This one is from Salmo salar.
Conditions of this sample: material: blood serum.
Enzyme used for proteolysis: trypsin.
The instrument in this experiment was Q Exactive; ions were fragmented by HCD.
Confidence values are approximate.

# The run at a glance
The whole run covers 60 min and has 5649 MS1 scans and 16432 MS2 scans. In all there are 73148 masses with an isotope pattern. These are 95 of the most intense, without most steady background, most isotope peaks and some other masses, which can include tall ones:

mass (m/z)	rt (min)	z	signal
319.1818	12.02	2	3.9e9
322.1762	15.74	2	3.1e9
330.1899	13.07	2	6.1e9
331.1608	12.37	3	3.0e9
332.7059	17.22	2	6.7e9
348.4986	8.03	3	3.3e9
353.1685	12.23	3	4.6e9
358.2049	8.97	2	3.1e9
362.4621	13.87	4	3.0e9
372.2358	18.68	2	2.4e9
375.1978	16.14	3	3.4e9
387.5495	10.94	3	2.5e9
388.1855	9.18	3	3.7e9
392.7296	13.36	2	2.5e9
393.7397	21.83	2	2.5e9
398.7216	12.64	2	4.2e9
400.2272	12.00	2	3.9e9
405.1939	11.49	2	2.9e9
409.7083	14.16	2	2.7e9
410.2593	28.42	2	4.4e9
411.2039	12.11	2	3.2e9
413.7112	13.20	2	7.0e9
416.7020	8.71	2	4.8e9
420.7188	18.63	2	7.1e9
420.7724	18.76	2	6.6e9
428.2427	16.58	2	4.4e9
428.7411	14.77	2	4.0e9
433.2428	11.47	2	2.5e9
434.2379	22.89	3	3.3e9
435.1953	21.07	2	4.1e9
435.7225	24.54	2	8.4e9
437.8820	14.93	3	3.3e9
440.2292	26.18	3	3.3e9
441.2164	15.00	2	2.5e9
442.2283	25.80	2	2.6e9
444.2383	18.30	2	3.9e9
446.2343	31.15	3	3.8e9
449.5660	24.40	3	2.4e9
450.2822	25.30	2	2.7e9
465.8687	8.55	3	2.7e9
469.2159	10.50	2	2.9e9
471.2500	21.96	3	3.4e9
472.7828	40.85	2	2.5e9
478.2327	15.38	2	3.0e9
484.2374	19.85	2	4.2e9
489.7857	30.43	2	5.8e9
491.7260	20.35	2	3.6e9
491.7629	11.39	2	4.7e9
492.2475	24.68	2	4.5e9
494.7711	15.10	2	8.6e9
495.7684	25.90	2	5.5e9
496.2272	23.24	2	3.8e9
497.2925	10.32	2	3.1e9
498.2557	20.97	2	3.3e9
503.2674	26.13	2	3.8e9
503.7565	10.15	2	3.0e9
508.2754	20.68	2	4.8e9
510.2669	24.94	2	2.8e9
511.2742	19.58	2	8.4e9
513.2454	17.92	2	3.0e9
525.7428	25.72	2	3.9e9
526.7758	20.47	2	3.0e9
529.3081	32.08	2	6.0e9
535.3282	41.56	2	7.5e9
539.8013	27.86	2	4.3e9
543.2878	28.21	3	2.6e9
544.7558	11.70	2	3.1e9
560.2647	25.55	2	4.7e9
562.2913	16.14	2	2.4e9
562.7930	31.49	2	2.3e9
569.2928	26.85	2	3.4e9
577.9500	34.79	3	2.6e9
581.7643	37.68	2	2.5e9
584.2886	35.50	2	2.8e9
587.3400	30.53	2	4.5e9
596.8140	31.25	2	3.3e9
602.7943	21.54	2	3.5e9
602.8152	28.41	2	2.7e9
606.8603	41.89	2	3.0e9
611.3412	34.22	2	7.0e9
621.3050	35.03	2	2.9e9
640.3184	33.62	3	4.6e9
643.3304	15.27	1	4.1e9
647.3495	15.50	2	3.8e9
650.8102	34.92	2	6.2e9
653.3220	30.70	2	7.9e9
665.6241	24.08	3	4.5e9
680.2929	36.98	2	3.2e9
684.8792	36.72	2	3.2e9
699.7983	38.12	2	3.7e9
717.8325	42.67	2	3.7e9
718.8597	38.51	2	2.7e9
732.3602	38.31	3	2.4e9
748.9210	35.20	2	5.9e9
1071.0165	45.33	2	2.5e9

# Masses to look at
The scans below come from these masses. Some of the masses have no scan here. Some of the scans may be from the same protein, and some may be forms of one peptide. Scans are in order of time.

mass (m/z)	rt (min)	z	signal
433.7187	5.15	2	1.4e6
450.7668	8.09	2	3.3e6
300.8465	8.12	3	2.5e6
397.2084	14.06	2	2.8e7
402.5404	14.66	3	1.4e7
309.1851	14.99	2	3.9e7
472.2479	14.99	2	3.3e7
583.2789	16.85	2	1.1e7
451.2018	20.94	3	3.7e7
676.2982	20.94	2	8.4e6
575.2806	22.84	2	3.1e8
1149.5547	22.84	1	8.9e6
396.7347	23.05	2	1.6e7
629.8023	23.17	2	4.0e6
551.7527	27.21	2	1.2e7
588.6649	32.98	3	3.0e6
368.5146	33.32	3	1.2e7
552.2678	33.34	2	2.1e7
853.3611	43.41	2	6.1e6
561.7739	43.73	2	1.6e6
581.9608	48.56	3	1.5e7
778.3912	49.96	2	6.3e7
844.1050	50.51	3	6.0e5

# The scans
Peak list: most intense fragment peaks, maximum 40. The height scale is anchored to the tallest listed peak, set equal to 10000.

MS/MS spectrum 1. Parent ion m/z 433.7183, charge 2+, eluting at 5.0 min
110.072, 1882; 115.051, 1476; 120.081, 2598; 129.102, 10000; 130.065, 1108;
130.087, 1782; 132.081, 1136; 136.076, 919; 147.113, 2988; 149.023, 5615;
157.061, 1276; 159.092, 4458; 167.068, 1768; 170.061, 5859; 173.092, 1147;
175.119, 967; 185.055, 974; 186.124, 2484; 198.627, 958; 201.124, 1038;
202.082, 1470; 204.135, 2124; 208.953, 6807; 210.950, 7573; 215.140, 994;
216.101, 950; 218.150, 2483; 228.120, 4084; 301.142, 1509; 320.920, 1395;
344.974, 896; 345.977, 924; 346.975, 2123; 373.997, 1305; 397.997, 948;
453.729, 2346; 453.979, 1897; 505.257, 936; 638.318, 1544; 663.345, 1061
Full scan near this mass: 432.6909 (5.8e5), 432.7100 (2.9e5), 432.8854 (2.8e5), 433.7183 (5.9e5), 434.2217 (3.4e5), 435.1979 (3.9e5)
Ion assignments: nothing assigned
Hits: unassigned

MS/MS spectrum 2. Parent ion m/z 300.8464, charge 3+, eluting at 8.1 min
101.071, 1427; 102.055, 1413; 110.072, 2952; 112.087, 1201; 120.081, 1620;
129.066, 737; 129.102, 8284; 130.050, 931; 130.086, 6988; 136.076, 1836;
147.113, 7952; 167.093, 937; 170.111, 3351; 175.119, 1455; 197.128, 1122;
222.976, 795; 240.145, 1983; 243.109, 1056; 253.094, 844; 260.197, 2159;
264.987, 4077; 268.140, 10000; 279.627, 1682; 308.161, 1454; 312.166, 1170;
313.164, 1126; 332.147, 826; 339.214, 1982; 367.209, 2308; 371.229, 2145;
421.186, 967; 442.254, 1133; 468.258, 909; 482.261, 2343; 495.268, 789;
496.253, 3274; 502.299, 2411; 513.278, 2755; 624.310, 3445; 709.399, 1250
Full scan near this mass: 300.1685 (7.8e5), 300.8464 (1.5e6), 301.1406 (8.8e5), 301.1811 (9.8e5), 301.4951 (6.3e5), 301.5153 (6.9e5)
Ion assignments:
y1	147.113
y2	260.197
b4	513.278
y1-H2O	129.102
y1-NH3	130.086
y3-NH3	371.229
b2-NH3	268.140
b3-NH3	367.209
b4-H2O	495.268
b4-NH3	496.253
b5-NH3	624.310
b5-H2O²⁺	312.166
a1	101.071
imm E	102.055
imm R-NH3	112.087
Hits:
  QRVEQLK [very high, 99%]
From: Apolipoprotein A-IV-like (LOC106605691, A0A1S3RXT5)

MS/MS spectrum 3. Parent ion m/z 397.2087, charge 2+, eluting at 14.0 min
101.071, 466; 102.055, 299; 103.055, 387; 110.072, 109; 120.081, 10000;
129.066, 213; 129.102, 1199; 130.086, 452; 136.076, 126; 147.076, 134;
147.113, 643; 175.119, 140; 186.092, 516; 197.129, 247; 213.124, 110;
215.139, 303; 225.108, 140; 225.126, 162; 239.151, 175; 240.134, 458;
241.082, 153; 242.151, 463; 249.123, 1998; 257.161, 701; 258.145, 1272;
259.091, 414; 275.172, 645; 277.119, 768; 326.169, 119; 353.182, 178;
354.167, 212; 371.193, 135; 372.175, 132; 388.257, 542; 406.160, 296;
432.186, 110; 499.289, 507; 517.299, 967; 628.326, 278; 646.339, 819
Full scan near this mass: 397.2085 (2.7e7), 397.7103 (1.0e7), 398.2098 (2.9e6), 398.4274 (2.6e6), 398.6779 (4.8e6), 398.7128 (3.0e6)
Ion assignments:
y1	147.113
y4	388.257
y5	517.299
y6	646.339
b2	277.119
b3	406.160
y1-H2O	129.102
y1-NH3	130.086
y5-H2O	499.289
y6-H2O	628.326
a2	249.123
internal GA-CO	101.071
internal GA	129.066
internal EE-H2O	241.082
internal GAL	242.151
internal EE	259.091
internal EGAL	371.193
imm E	102.055
imm F	120.081
Hits:
  FEEGALK [high, 95%]
From: snRNA-activating protein complex subunit 5 (snapc5, A0A1S3PDZ2)

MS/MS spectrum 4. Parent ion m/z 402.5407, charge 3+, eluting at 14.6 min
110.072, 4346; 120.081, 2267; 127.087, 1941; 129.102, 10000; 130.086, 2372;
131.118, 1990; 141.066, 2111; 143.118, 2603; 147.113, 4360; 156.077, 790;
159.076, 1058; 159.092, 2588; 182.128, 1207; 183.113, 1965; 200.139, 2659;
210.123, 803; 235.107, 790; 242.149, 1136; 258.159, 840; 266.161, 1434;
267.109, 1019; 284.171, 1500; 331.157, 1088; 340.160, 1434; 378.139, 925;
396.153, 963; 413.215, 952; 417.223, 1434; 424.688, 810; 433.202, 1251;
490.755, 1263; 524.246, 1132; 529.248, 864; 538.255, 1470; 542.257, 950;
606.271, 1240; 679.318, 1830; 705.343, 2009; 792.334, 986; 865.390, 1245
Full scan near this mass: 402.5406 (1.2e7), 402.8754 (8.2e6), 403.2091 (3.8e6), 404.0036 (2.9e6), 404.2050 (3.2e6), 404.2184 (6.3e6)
Ion assignments:
y1	147.113
y2	284.171
y3	413.215
y4	542.257
y5	679.318
y5²⁺	340.160
y6	865.390
y6²⁺	433.202
b2	242.149
y1-H2O	129.102
y1-NH3	130.086
y2-H2O	266.161
y4-H2O	524.246
y5-H2O²⁺	331.157
y6-NH3²⁺	424.688
y8-NH3²⁺	538.255
internal HEE-H2O	378.139
internal HEE	396.153
imm H	110.072
imm W	159.092
Hits:
  IQVWHEEHK [very high, 99%]
From: Moesin isoform X1 (LOC106567791, A0A1S3LQ61)

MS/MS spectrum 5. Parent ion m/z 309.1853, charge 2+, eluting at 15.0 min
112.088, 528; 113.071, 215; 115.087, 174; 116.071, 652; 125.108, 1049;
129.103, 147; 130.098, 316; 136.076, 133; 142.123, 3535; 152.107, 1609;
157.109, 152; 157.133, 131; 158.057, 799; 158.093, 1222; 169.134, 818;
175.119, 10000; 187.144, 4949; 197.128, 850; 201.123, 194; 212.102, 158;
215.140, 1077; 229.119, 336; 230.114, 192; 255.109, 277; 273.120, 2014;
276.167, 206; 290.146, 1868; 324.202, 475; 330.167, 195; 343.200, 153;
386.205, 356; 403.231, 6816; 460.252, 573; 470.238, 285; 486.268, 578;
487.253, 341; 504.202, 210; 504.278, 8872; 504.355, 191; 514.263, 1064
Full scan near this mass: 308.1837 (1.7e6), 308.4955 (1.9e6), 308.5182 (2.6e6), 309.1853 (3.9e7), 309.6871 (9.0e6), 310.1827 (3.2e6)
Ion assignments:
y5	403.231
y6	504.278
b2	215.140
b4	343.200
y1-H2O	129.103
y5-NH3	386.205
y6-H2O	486.268
y6-NH3	487.253
b2-H2O	197.128
a2	187.144
internal TAG-H2O	212.102
internal TAG	230.114
Hits:
  LTAGAGK [high, 85%]
From: inositol-polyphosphate 5-phosphatase (LOC106576776, A0A1S3N3N5)

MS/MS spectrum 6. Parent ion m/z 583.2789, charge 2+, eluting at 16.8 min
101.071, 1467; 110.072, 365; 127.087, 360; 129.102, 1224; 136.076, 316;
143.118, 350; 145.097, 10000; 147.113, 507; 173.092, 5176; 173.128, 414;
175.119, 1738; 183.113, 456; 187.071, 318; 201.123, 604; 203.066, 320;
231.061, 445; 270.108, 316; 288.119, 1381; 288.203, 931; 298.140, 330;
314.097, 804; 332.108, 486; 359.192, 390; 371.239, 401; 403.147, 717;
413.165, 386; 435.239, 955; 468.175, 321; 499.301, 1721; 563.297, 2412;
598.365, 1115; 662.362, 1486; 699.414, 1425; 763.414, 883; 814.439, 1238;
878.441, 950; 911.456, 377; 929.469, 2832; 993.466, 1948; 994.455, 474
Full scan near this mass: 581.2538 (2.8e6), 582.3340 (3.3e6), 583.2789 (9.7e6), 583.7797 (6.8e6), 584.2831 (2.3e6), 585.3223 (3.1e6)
Ion assignments:
y1	175.119
y2	288.203
y3	435.239
y4	563.297
y5	662.362
y6	763.414
y7	878.441
y8	993.466
b2	173.092
b3	288.119
b4	403.147
y3-CH4SO	371.239
y4-CH4SO	499.301
y5-CH4SO	598.365
y6-CH4SO	699.414
y7-CH4SO	814.439
y8-CH4SO	929.469
b3-H2O	270.108
a2	145.097
internal TV-CO	173.128
internal TV-H2O	183.113
internal AD	187.071
internal TV	201.123
internal DD-CO	203.066
internal DD	231.061
internal DDT-H2O	314.097
internal DDT	332.108
imm Q	101.071
Hits:
  TADDTVQM[+15.9949]IR [very high, 99%]
From: Apolipoprotein A-IV-like (LOC106605691, A0A1S3RXT5)

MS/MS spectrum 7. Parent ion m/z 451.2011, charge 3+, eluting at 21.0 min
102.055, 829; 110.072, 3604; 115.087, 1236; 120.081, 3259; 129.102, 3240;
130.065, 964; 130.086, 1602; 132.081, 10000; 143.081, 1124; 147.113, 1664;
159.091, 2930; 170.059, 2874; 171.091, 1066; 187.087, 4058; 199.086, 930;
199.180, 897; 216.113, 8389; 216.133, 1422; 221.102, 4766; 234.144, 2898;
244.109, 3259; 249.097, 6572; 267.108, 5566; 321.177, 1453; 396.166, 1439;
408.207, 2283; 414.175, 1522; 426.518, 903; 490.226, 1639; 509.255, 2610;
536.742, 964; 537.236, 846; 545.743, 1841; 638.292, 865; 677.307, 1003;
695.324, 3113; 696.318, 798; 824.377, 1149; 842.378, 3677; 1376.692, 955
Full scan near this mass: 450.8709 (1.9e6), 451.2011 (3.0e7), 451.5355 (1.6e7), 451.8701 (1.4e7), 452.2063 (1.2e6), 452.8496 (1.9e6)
Ion assignments:
y1	147.113
y2	234.144
y3	321.177
y4	408.207
y5	509.255
y6	638.292
y7	695.324
y8	842.378
y9²⁺	490.226
b2	244.109
y1-H2O	129.102
y1-NH3	130.086
y2-H2O	216.133
y7-H2O	677.307
y8-H2O	824.377
y10-H2O²⁺	545.743
a2	216.113
internal EH-H2O	249.097
internal EH	267.108
internal EHF-H2O	396.166
internal EHF	414.175
imm E	102.055
imm H	110.072
imm F	120.081
imm W	159.091
Hits:
  GWEHFGETSSSK [very high, 99%]
From: N-acetylmuramoyl-L-alanine amidase (LOC106564993, A0A1S3L7S4)

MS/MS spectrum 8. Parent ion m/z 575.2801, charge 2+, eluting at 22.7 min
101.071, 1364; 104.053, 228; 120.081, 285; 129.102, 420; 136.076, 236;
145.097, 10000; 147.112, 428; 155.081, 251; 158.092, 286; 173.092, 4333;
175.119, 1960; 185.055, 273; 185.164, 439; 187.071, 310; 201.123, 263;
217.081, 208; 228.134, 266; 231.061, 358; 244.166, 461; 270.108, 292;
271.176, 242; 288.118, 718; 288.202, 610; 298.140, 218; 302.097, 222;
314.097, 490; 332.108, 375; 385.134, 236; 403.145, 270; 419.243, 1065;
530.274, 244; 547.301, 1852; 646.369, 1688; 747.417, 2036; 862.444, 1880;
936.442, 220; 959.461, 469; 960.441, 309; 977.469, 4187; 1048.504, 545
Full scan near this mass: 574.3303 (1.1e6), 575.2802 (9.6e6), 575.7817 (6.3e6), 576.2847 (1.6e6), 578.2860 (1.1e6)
Relative to scan 6, this peptide measures about 16.00 Da lighter. Recurring here: scan 6's b2, b3, b4, y1 and y2. Shifted by that mass: scan 6's y3 to 419.243, y4 to 547.301, y5 to 646.369, y6 to 747.417, y7 to 862.444.
Ion assignments:
y1	175.119
y2	288.202
y3	419.243
y4	547.301
y5	646.369
y6	747.417
y7	862.444
y8	977.469
y9	1048.504
b2	173.092
b3	288.118
b4	403.145
y1-NH3	158.092
y2-NH3	271.176
y4-NH3	530.274
y8-H2O	959.461
y8-NH3	960.441
b2-H2O	155.081
b3-H2O	270.108
b4-H2O	385.134
a2	145.097
internal AD	187.071
internal TV	201.123
internal DT	217.081
internal VQ	228.134
internal DD	231.061
internal ADD	302.097
internal DDT-H2O	314.097
internal DDT	332.108
imm Q	101.071
imm M	104.053
Hits:
  TADDTVQMIR [very high, 99%]
From: Apolipoprotein A-IV-like (LOC106605691, A0A1S3RXT5)

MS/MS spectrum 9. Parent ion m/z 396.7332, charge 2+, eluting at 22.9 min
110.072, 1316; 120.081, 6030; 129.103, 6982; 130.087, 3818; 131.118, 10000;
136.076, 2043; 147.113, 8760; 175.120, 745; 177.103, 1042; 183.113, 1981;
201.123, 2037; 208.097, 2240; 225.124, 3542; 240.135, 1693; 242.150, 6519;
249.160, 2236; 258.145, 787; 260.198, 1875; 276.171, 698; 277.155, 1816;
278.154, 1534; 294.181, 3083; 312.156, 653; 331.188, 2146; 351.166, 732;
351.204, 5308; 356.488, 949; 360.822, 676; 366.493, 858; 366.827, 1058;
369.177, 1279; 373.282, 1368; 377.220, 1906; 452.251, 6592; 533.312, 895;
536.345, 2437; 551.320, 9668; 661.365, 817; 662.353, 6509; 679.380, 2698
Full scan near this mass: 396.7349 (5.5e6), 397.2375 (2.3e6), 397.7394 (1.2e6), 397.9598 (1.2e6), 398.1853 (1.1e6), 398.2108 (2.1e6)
Ion assignments:
y1	147.113
y2	294.181
y3	351.204
y4	452.251
y5	551.320
y6	679.380
b2	242.150
y1-H2O	129.103
y1-NH3	130.087
y2-H2O	276.171
y2-NH3	277.155
y5-H2O	533.312
y6-H2O	661.365
y6-NH3	662.353
y6-H2O²⁺	331.188
b2-NH3	225.124
internal VT-H2O	183.113
internal VT	201.123
internal VTG-H2O	240.135
internal VTG	258.145
imm F	120.081
Hits:
  LQVTGFK [very high, 98%]
From: Microfibril-associated glycoprotein 4 (LOC106596262, A0ABM3EG48)

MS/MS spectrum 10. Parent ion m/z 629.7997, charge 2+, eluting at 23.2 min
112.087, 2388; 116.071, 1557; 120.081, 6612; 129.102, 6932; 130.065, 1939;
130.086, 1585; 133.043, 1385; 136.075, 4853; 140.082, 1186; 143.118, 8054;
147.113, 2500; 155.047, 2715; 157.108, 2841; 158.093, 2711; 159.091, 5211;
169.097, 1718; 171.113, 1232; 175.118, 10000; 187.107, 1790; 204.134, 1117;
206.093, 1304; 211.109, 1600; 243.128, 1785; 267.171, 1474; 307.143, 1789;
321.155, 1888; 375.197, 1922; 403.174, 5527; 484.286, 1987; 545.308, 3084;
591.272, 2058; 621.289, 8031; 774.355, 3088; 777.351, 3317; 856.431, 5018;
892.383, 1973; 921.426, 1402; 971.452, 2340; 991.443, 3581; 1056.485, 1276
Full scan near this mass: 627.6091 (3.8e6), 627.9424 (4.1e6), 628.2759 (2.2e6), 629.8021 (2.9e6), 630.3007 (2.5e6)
Ion assignments:
y1	175.118
y7	856.431
y8	971.452
b3	403.174
b7	774.355
b8	921.426
y1-H2O	157.108
y1-NH3	158.093
y2-NH3	321.155
parent-NH3²⁺	621.289
imm R-NH3	112.087
imm F	120.081
imm Y	136.075
Hits:
  RMDGTVNFYR [high, 90%]
From: Microfibril-associated glycoprotein 4 (LOC106596262, A0ABM3EG48)

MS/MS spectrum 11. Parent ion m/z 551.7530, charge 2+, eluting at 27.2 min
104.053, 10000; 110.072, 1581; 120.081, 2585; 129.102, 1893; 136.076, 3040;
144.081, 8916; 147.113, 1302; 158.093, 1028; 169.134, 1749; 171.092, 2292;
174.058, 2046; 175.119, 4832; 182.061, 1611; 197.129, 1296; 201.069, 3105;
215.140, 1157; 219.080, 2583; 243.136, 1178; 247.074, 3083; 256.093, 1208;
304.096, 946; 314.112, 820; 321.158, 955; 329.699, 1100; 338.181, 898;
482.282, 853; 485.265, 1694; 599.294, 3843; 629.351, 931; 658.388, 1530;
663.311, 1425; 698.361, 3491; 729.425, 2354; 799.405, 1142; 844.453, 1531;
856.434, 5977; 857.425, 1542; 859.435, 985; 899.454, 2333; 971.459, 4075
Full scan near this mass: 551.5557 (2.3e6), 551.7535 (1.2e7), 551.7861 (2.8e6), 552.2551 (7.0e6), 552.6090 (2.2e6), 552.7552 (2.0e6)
Relative to scan 10, the neutral mass is about 156.09 Da lighter. Recurring here: scan 10's y1, y7 and y8. Shifted by that mass: that scan's b3 to 247.074 (b2 here).
Ion assignments:
y1	175.119
y2	338.181
y4	599.294
y5	698.361
y6	799.405
y7	856.434
y8	971.459
b2	247.074
b3	304.096
y1-NH3	158.093
y2-NH3	321.158
a2	219.080
imm M	104.053
imm F	120.081
imm Y	136.076
Hits:
  MDGTVNFYR [very high, 99%]
From: Microfibril-associated glycoprotein 4 (LOC106596262, A0ABM3EG48)

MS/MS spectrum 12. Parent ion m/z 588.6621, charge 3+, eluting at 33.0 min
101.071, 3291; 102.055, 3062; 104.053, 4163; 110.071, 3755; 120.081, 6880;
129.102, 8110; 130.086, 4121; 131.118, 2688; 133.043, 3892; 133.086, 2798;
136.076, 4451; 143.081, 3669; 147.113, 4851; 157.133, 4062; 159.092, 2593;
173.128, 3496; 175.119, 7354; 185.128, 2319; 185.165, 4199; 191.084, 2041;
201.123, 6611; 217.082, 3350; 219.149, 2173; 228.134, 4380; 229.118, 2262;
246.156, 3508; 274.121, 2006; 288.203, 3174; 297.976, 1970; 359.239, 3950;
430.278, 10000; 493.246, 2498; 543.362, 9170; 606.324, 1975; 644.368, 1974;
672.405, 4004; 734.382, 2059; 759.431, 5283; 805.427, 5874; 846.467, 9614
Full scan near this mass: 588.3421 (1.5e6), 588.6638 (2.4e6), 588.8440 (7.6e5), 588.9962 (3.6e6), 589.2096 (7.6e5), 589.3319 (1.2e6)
Ion assignments:
y1	175.119
y2	246.156
y3	359.239
y4	430.278
y5	543.362
y6	672.405
y7	759.431
y8	846.467
b2	228.134
b4	493.246
b5	606.324
b6	734.382
b7	805.427
internal AL-CO	157.133
internal LS-CO	173.128
internal AL	185.128
internal LS	201.123
internal SE	217.082
imm Q	101.071
imm E	102.055
imm H	110.071
Hits:
  VQQHLQALSSELAIAR [very high, 99%]
From: Moesin isoform X1 (LOC106567791, A0A1S3LQ61)

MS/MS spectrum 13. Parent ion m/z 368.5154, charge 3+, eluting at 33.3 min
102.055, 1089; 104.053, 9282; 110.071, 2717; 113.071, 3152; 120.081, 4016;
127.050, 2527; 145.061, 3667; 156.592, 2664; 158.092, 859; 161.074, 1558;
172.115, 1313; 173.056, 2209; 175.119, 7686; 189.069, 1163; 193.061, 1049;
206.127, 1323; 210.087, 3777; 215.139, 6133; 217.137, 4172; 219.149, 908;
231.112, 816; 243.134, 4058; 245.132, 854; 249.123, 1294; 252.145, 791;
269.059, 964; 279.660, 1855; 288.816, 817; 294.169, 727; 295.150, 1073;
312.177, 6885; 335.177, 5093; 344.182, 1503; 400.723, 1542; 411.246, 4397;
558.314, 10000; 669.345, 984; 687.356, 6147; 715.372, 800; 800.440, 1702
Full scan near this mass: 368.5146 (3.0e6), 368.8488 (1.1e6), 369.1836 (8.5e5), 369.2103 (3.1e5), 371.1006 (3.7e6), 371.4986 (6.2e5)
Ion assignments:
y1	175.119
y2	312.177
y2²⁺	156.592
y3	411.246
y3²⁺	206.127
y4	558.314
y4²⁺	279.660
y5	687.356
y5²⁺	344.182
y6	800.440
y6²⁺	400.723
b2	173.056
y1-NH3	158.092
y2-H2O	294.169
y2-NH3	295.150
y5-H2O	669.345
y5-H2O²⁺	335.177
a2	145.061
internal GM-CO	161.074
internal GM	189.069
internal LE-CO	215.139
internal ML-CO	217.137
internal LE	243.134
internal ML	245.132
imm E	102.055
imm M	104.053
imm H	110.071
imm F	120.081
Hits:
  DGMLEFVHR [very high, 99%]
From: N-acetylmuramoyl-L-alanine amidase (LOC106564993, A0A1S3L7S4)

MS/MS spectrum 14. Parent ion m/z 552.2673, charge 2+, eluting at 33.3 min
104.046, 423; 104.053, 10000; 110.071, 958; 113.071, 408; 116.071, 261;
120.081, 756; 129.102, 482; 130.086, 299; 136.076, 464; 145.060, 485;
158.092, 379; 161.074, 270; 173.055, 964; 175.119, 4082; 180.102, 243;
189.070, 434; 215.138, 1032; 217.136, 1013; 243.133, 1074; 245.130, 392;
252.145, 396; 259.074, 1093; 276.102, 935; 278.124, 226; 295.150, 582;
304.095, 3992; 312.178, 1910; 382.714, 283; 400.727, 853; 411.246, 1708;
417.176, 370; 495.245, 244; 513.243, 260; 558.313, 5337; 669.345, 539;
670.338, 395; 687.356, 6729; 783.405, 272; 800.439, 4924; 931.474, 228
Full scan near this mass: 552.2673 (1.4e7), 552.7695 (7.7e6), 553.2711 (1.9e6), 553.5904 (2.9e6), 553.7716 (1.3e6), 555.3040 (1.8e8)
Same neutral mass as scan 13, at another charge and at about the same time. Recurring here: scan 13's b2, y1, y2, y3, y4, y5, y6 and y6²⁺.
Ion assignments:
y1	175.119
y2	312.178
y3	411.246
y4	558.313
y5	687.356
y6	800.439
y6²⁺	400.727
y7	931.474
b2	173.055
b3	304.095
b4	417.176
y1-NH3	158.092
y2-NH3	295.150
y5-H2O	669.345
a2	145.060
a3	276.102
internal GM-CO	161.074
internal GM	189.070
internal LE-CO	215.138
internal ML-CO	217.136
internal LE	243.133
internal ML	245.130
internal EFVH	513.243
imm M	104.053
imm H	110.071
imm F	120.081
Hits:
  DGMLEFVHR [very high, 99%]
From: N-acetylmuramoyl-L-alanine amidase (LOC106564993, A0A1S3L7S4)

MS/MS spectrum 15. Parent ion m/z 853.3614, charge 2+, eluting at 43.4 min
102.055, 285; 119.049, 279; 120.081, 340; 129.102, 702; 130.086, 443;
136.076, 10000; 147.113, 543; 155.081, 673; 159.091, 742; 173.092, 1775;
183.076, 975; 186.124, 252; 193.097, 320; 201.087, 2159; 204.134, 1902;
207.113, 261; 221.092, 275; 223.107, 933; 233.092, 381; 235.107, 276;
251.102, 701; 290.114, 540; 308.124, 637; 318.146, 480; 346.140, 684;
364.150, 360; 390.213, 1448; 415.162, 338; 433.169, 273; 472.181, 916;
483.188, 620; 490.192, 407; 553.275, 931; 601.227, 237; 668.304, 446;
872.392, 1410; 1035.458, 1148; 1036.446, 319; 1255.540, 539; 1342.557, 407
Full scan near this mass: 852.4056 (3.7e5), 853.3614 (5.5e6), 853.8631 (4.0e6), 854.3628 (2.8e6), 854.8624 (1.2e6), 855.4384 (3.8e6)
Ion assignments: nothing assigned
Hits: no confident match

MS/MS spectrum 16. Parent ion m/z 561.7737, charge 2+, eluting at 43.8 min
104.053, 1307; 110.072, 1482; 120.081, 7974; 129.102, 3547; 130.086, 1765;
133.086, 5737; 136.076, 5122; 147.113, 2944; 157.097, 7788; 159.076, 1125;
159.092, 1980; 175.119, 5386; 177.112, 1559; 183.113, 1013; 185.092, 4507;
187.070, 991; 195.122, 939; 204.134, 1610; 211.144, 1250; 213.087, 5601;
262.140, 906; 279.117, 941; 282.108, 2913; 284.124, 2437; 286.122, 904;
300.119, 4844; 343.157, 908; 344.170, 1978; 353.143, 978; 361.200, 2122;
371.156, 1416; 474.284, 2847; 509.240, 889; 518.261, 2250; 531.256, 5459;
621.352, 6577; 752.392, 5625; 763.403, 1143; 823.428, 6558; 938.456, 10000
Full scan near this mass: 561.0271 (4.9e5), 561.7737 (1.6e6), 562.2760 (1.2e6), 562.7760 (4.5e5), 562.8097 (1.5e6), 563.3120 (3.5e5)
Ion assignments:
y1	175.119
y2	361.200
y3	474.284
y4	621.352
y5	752.392
y6	823.428
y7	938.456
y8²⁺	518.261
b2	185.092
b3	300.119
b4	371.156
y2-NH3	344.170
b3-H2O	282.108
b4-H2O	353.143
a2	157.097
internal DA-CO	159.076
internal DA	187.070
internal PD	213.087
internal MF	279.117
internal PDA	284.124
imm M	104.053
imm F	120.081
imm W	159.092
Hits:
  SPDAMFLWR [very high, 99%]
From: Gelsolin (LOC106584171, A0A1S3PAL0)

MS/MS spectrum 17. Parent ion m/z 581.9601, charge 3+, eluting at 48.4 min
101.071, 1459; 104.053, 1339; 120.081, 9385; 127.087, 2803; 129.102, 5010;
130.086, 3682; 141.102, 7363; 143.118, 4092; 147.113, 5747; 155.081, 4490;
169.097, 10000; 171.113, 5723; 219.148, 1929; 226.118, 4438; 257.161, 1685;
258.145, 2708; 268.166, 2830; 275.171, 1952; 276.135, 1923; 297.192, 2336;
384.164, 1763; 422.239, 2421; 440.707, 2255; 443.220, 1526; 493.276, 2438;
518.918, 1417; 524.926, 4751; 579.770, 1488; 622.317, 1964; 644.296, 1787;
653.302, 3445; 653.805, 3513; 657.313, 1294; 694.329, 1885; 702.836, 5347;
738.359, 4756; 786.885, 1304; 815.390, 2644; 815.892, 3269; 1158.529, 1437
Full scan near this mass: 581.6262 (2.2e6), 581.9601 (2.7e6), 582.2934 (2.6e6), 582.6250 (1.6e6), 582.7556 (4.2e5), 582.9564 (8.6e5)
Ion assignments:
y1	147.113
y12²⁺	653.302
y14²⁺	738.359
y15²⁺	786.885
y15³⁺	524.926
b2	171.113
b3	268.166
y1-H2O	129.102
y1-NH3	130.086
y12-H2O²⁺	644.296
a2	143.118
internal PGLPG	422.239
y12²⁺ isotope	653.805
Hits:
  GLPGLPGPC[+57.0215]SC[+57.0215]NSISVK picked at isotope +1 [low, 60%]
From: Acetylcholinesterase collagenic tail peptide isoform X1 (LOC106598801, A0ABM3EVP0), if the peptide is right

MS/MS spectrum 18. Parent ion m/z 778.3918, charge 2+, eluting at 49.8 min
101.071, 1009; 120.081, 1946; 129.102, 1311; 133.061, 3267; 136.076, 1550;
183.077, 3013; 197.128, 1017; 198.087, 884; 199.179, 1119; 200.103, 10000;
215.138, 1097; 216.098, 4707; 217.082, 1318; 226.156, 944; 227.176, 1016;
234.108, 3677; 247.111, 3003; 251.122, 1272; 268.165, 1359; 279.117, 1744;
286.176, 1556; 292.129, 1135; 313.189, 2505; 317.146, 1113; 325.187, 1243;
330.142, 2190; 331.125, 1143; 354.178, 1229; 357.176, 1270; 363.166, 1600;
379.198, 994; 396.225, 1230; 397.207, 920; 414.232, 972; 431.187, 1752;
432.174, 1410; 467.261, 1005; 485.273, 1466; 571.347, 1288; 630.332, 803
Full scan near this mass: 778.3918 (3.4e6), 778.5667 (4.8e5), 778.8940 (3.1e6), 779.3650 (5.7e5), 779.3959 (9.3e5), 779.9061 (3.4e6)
Ion assignments:
y1	133.061
y2	234.108
b2	200.103
b3	313.189
b4	414.232
b5	485.273
y2-H2O	216.098
y2-NH3	217.082
y3-H2O	330.142
y3-NH3	331.125
y4-H2O	431.187
y4-NH3	432.174
b2-NH3	183.077
b4-H2O	396.225
b4-NH3	397.207
b5-H2O	467.261
internal LT-H2O	197.128
internal LT	215.138
internal LTA-H2O	268.165
internal LTA	286.176
internal YQ	292.129
internal TNT	317.146
internal YQA	363.166
imm Q	101.071
imm F	120.081
imm Y	136.076
Hits:
  AQLTALYQAFTNTN [high, 90%]
From: Apolipoprotein A-IV-like (LOC106605691, A0A1S3RXT5)

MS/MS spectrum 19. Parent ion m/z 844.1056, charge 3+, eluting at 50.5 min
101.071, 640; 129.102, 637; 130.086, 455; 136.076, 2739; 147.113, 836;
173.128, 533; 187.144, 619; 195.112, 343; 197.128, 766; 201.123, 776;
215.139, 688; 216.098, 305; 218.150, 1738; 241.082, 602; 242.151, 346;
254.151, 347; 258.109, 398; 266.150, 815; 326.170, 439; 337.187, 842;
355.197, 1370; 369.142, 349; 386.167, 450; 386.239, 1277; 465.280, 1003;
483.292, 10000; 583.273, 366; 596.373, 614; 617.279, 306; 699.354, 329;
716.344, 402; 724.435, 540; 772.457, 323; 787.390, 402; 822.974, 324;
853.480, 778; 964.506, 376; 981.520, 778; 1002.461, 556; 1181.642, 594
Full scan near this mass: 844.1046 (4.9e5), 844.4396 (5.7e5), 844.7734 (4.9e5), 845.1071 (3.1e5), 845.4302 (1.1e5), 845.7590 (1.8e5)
Ion assignments:
y1	147.113
y2	218.150
y4	386.239
y5	483.292
y5²⁺	242.151
y6	596.373
y7	724.435
y8	853.480
y9	981.520
y11	1181.642
b2	215.139
b6	617.279
b7	716.344
b8	787.390
b10	1002.461
y1-H2O	129.102
y1-NH3	130.086
y2-NH3	201.123
y9-NH3	964.506
b2-H2O	197.128
b3-H2O	326.170
a2	187.144
internal PP	195.112
internal SQ	216.098
internal QE	258.109
internal PPA	266.150
internal PPAA	337.187
internal QEQ	386.167
imm Q	101.071
imm Y	136.076
Hits:
  ITESADVASQYAISLQEQLPPAAK [low, 50%]
  ITESADVASQYAISIQEQLPPAAK [low, 50%]
The I/L forms fit the peaks equally well.
From: Apolipoprotein A-IV-like (LOC106605691, A0A1S3RXT5)

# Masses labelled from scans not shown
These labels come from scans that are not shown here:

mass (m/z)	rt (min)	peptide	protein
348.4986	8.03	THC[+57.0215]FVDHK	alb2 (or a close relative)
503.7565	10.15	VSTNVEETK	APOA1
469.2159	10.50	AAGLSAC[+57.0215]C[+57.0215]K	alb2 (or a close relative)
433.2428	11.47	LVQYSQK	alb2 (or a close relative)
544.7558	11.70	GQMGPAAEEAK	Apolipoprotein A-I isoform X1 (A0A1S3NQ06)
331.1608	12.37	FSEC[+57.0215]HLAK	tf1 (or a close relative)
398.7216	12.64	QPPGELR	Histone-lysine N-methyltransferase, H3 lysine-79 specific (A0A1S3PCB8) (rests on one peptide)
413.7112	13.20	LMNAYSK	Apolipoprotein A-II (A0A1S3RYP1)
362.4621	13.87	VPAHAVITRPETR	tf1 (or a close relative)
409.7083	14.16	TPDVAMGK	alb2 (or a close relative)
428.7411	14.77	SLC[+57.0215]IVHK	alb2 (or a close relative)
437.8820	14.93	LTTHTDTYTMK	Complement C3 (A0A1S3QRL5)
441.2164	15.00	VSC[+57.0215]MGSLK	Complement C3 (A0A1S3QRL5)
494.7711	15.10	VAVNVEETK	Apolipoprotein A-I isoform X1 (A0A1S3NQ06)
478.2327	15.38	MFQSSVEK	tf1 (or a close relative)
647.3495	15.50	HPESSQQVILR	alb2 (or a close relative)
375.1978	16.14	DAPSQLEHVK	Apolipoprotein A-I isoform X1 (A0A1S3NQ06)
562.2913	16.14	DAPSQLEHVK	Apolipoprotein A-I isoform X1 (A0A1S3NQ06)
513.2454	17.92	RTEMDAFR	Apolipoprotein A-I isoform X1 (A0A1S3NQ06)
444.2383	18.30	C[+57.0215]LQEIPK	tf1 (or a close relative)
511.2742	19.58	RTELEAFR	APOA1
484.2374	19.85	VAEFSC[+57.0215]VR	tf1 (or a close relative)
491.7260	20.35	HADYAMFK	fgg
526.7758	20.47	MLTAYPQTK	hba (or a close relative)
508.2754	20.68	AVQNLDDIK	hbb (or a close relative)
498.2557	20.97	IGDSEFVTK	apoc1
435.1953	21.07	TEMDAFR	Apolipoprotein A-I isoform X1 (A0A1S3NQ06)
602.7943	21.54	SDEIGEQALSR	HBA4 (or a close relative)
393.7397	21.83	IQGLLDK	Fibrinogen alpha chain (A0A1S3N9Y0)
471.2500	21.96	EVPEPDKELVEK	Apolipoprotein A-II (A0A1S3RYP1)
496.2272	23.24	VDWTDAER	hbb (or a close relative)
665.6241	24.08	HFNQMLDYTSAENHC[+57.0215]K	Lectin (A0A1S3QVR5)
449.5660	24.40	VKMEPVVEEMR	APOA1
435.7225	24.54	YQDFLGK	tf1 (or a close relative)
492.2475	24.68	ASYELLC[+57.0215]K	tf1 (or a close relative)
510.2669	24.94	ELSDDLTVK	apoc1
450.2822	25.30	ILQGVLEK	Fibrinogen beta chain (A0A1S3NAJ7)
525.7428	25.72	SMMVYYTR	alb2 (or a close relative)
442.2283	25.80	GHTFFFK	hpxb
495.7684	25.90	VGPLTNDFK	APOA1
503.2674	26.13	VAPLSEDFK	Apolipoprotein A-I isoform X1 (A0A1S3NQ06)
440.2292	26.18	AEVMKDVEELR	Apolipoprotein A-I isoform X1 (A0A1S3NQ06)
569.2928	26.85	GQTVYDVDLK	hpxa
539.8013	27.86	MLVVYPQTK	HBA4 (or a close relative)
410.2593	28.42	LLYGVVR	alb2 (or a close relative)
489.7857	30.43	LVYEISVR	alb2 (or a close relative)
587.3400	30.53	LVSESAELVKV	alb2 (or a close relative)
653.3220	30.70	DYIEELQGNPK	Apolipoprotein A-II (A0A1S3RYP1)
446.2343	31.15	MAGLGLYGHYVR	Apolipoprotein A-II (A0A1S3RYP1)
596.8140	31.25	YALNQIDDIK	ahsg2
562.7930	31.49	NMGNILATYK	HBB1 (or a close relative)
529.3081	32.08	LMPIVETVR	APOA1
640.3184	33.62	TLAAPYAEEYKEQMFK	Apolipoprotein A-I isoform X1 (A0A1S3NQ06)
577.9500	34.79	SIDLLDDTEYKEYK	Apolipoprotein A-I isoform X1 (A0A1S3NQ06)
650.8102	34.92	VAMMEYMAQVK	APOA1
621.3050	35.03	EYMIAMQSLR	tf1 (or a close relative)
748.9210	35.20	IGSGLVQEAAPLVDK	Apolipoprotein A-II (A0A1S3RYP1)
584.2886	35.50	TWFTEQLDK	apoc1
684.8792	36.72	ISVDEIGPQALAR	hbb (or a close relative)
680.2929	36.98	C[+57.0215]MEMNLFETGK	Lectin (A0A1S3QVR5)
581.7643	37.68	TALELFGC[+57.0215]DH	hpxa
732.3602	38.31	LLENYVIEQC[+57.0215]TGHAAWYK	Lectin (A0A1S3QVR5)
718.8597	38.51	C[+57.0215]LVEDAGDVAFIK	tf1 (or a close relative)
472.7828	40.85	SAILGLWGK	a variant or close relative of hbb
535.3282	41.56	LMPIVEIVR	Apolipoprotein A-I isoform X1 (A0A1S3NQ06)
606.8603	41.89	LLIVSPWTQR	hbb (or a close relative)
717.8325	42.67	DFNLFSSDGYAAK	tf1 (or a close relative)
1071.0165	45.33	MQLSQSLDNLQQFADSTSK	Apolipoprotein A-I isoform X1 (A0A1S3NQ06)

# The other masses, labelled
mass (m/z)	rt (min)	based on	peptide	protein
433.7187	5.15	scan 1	unknown	-
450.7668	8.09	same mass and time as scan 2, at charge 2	QRVEQLK	Apolipoprotein A-IV-like (A0A1S3RXT5)
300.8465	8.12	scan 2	QRVEQLK	Apolipoprotein A-IV-like (A0A1S3RXT5)
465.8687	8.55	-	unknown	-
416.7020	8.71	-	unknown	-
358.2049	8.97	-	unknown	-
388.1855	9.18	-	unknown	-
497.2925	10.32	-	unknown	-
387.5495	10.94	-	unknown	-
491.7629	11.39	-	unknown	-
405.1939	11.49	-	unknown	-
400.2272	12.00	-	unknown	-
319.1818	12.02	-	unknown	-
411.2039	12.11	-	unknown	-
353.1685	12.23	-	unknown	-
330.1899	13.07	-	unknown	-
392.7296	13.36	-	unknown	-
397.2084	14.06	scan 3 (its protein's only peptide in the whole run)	FEEGALK	snapc5 (rests on one peptide)
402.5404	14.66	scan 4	IQVWHEEHK	Moesin isoform X1 (A0A1S3LQ61)
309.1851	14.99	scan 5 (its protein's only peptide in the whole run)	LTAGAGK	inositol-polyphosphate 5-phosphatase (A0A1S3N3N5) (rests on one peptide)
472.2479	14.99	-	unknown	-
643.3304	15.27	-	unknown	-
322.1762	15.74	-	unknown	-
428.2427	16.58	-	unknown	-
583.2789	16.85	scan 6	TADDTVQM[+15.9949]IR	Apolipoprotein A-IV-like (A0A1S3RXT5)
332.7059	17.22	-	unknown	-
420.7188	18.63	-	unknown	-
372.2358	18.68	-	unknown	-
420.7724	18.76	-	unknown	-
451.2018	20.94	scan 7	GWEHFGETSSSK	N-acetylmuramoyl-L-alanine amidase (A0A1S3L7S4)
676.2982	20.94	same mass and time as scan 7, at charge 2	GWEHFGETSSSK	N-acetylmuramoyl-L-alanine amidase (A0A1S3L7S4)
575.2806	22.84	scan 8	TADDTVQMIR	Apolipoprotein A-IV-like (A0A1S3RXT5)
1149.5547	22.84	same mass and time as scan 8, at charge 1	TADDTVQMIR	Apolipoprotein A-IV-like (A0A1S3RXT5)
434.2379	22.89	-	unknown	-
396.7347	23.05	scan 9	LQVTGFK	Microfibril-associated glycoprotein 4 (A0ABM3EG48)
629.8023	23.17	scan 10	RMDGTVNFYR	Microfibril-associated glycoprotein 4 (A0ABM3EG48)
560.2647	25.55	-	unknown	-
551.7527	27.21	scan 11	MDGTVNFYR	Microfibril-associated glycoprotein 4 (A0ABM3EG48)
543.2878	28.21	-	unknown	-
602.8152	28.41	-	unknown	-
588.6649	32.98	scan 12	VQQHLQALSSELAIAR	Moesin isoform X1 (A0A1S3LQ61)
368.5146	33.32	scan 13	DGMLEFVHR	N-acetylmuramoyl-L-alanine amidase (A0A1S3L7S4)
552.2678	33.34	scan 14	DGMLEFVHR	N-acetylmuramoyl-L-alanine amidase (A0A1S3L7S4)
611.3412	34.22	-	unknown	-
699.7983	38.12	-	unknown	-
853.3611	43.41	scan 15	unknown	-
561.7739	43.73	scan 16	SPDAMFLWR	Gelsolin (A0A1S3PAL0)
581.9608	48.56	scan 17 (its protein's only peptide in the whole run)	GLPGLPGPC[+57.0215]SC[+57.0215]NSISVK picked at isotope +1 (uncertain)	Acetylcholinesterase collagenic tail peptide isoform X1 (A0ABM3EVP0), if the peptide is right (rests on one peptide)
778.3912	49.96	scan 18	AQLTALYQAFTNTN	Apolipoprotein A-IV-like (A0A1S3RXT5)
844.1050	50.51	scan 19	ITESADVASQYAISLQEQLPPAAK (I or L uncertain)	Apolipoprotein A-IV-like (A0A1S3RXT5)

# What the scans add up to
- Scans 2, 6, 8, 18 and 19: 4 peptides of Apolipoprotein A-IV-like (LOC106605691, A0A1S3RXT5). These scans cover residues 46-55, 67-90, 131-137 and 242-255 of its 255 residues.
- Scans 4 and 12: 2 peptides of Moesin isoform X1 (LOC106567791, A0A1S3LQ61). These scans cover residues 172-180 and 520-535 of its 579 residues.
- Scans 7, 13 and 14: 2 peptides of N-acetylmuramoyl-L-alanine amidase (LOC106564993, A0A1S3L7S4). These scans cover residues 294-302 and 468-479 of its 482 residues.
- Scans 9, 10 and 11: 3 peptides of Microfibril-associated glycoprotein 4 (LOC106596262, A0ABM3EG48). These scans cover residues 51-60 and 129-135 of its 225 residues.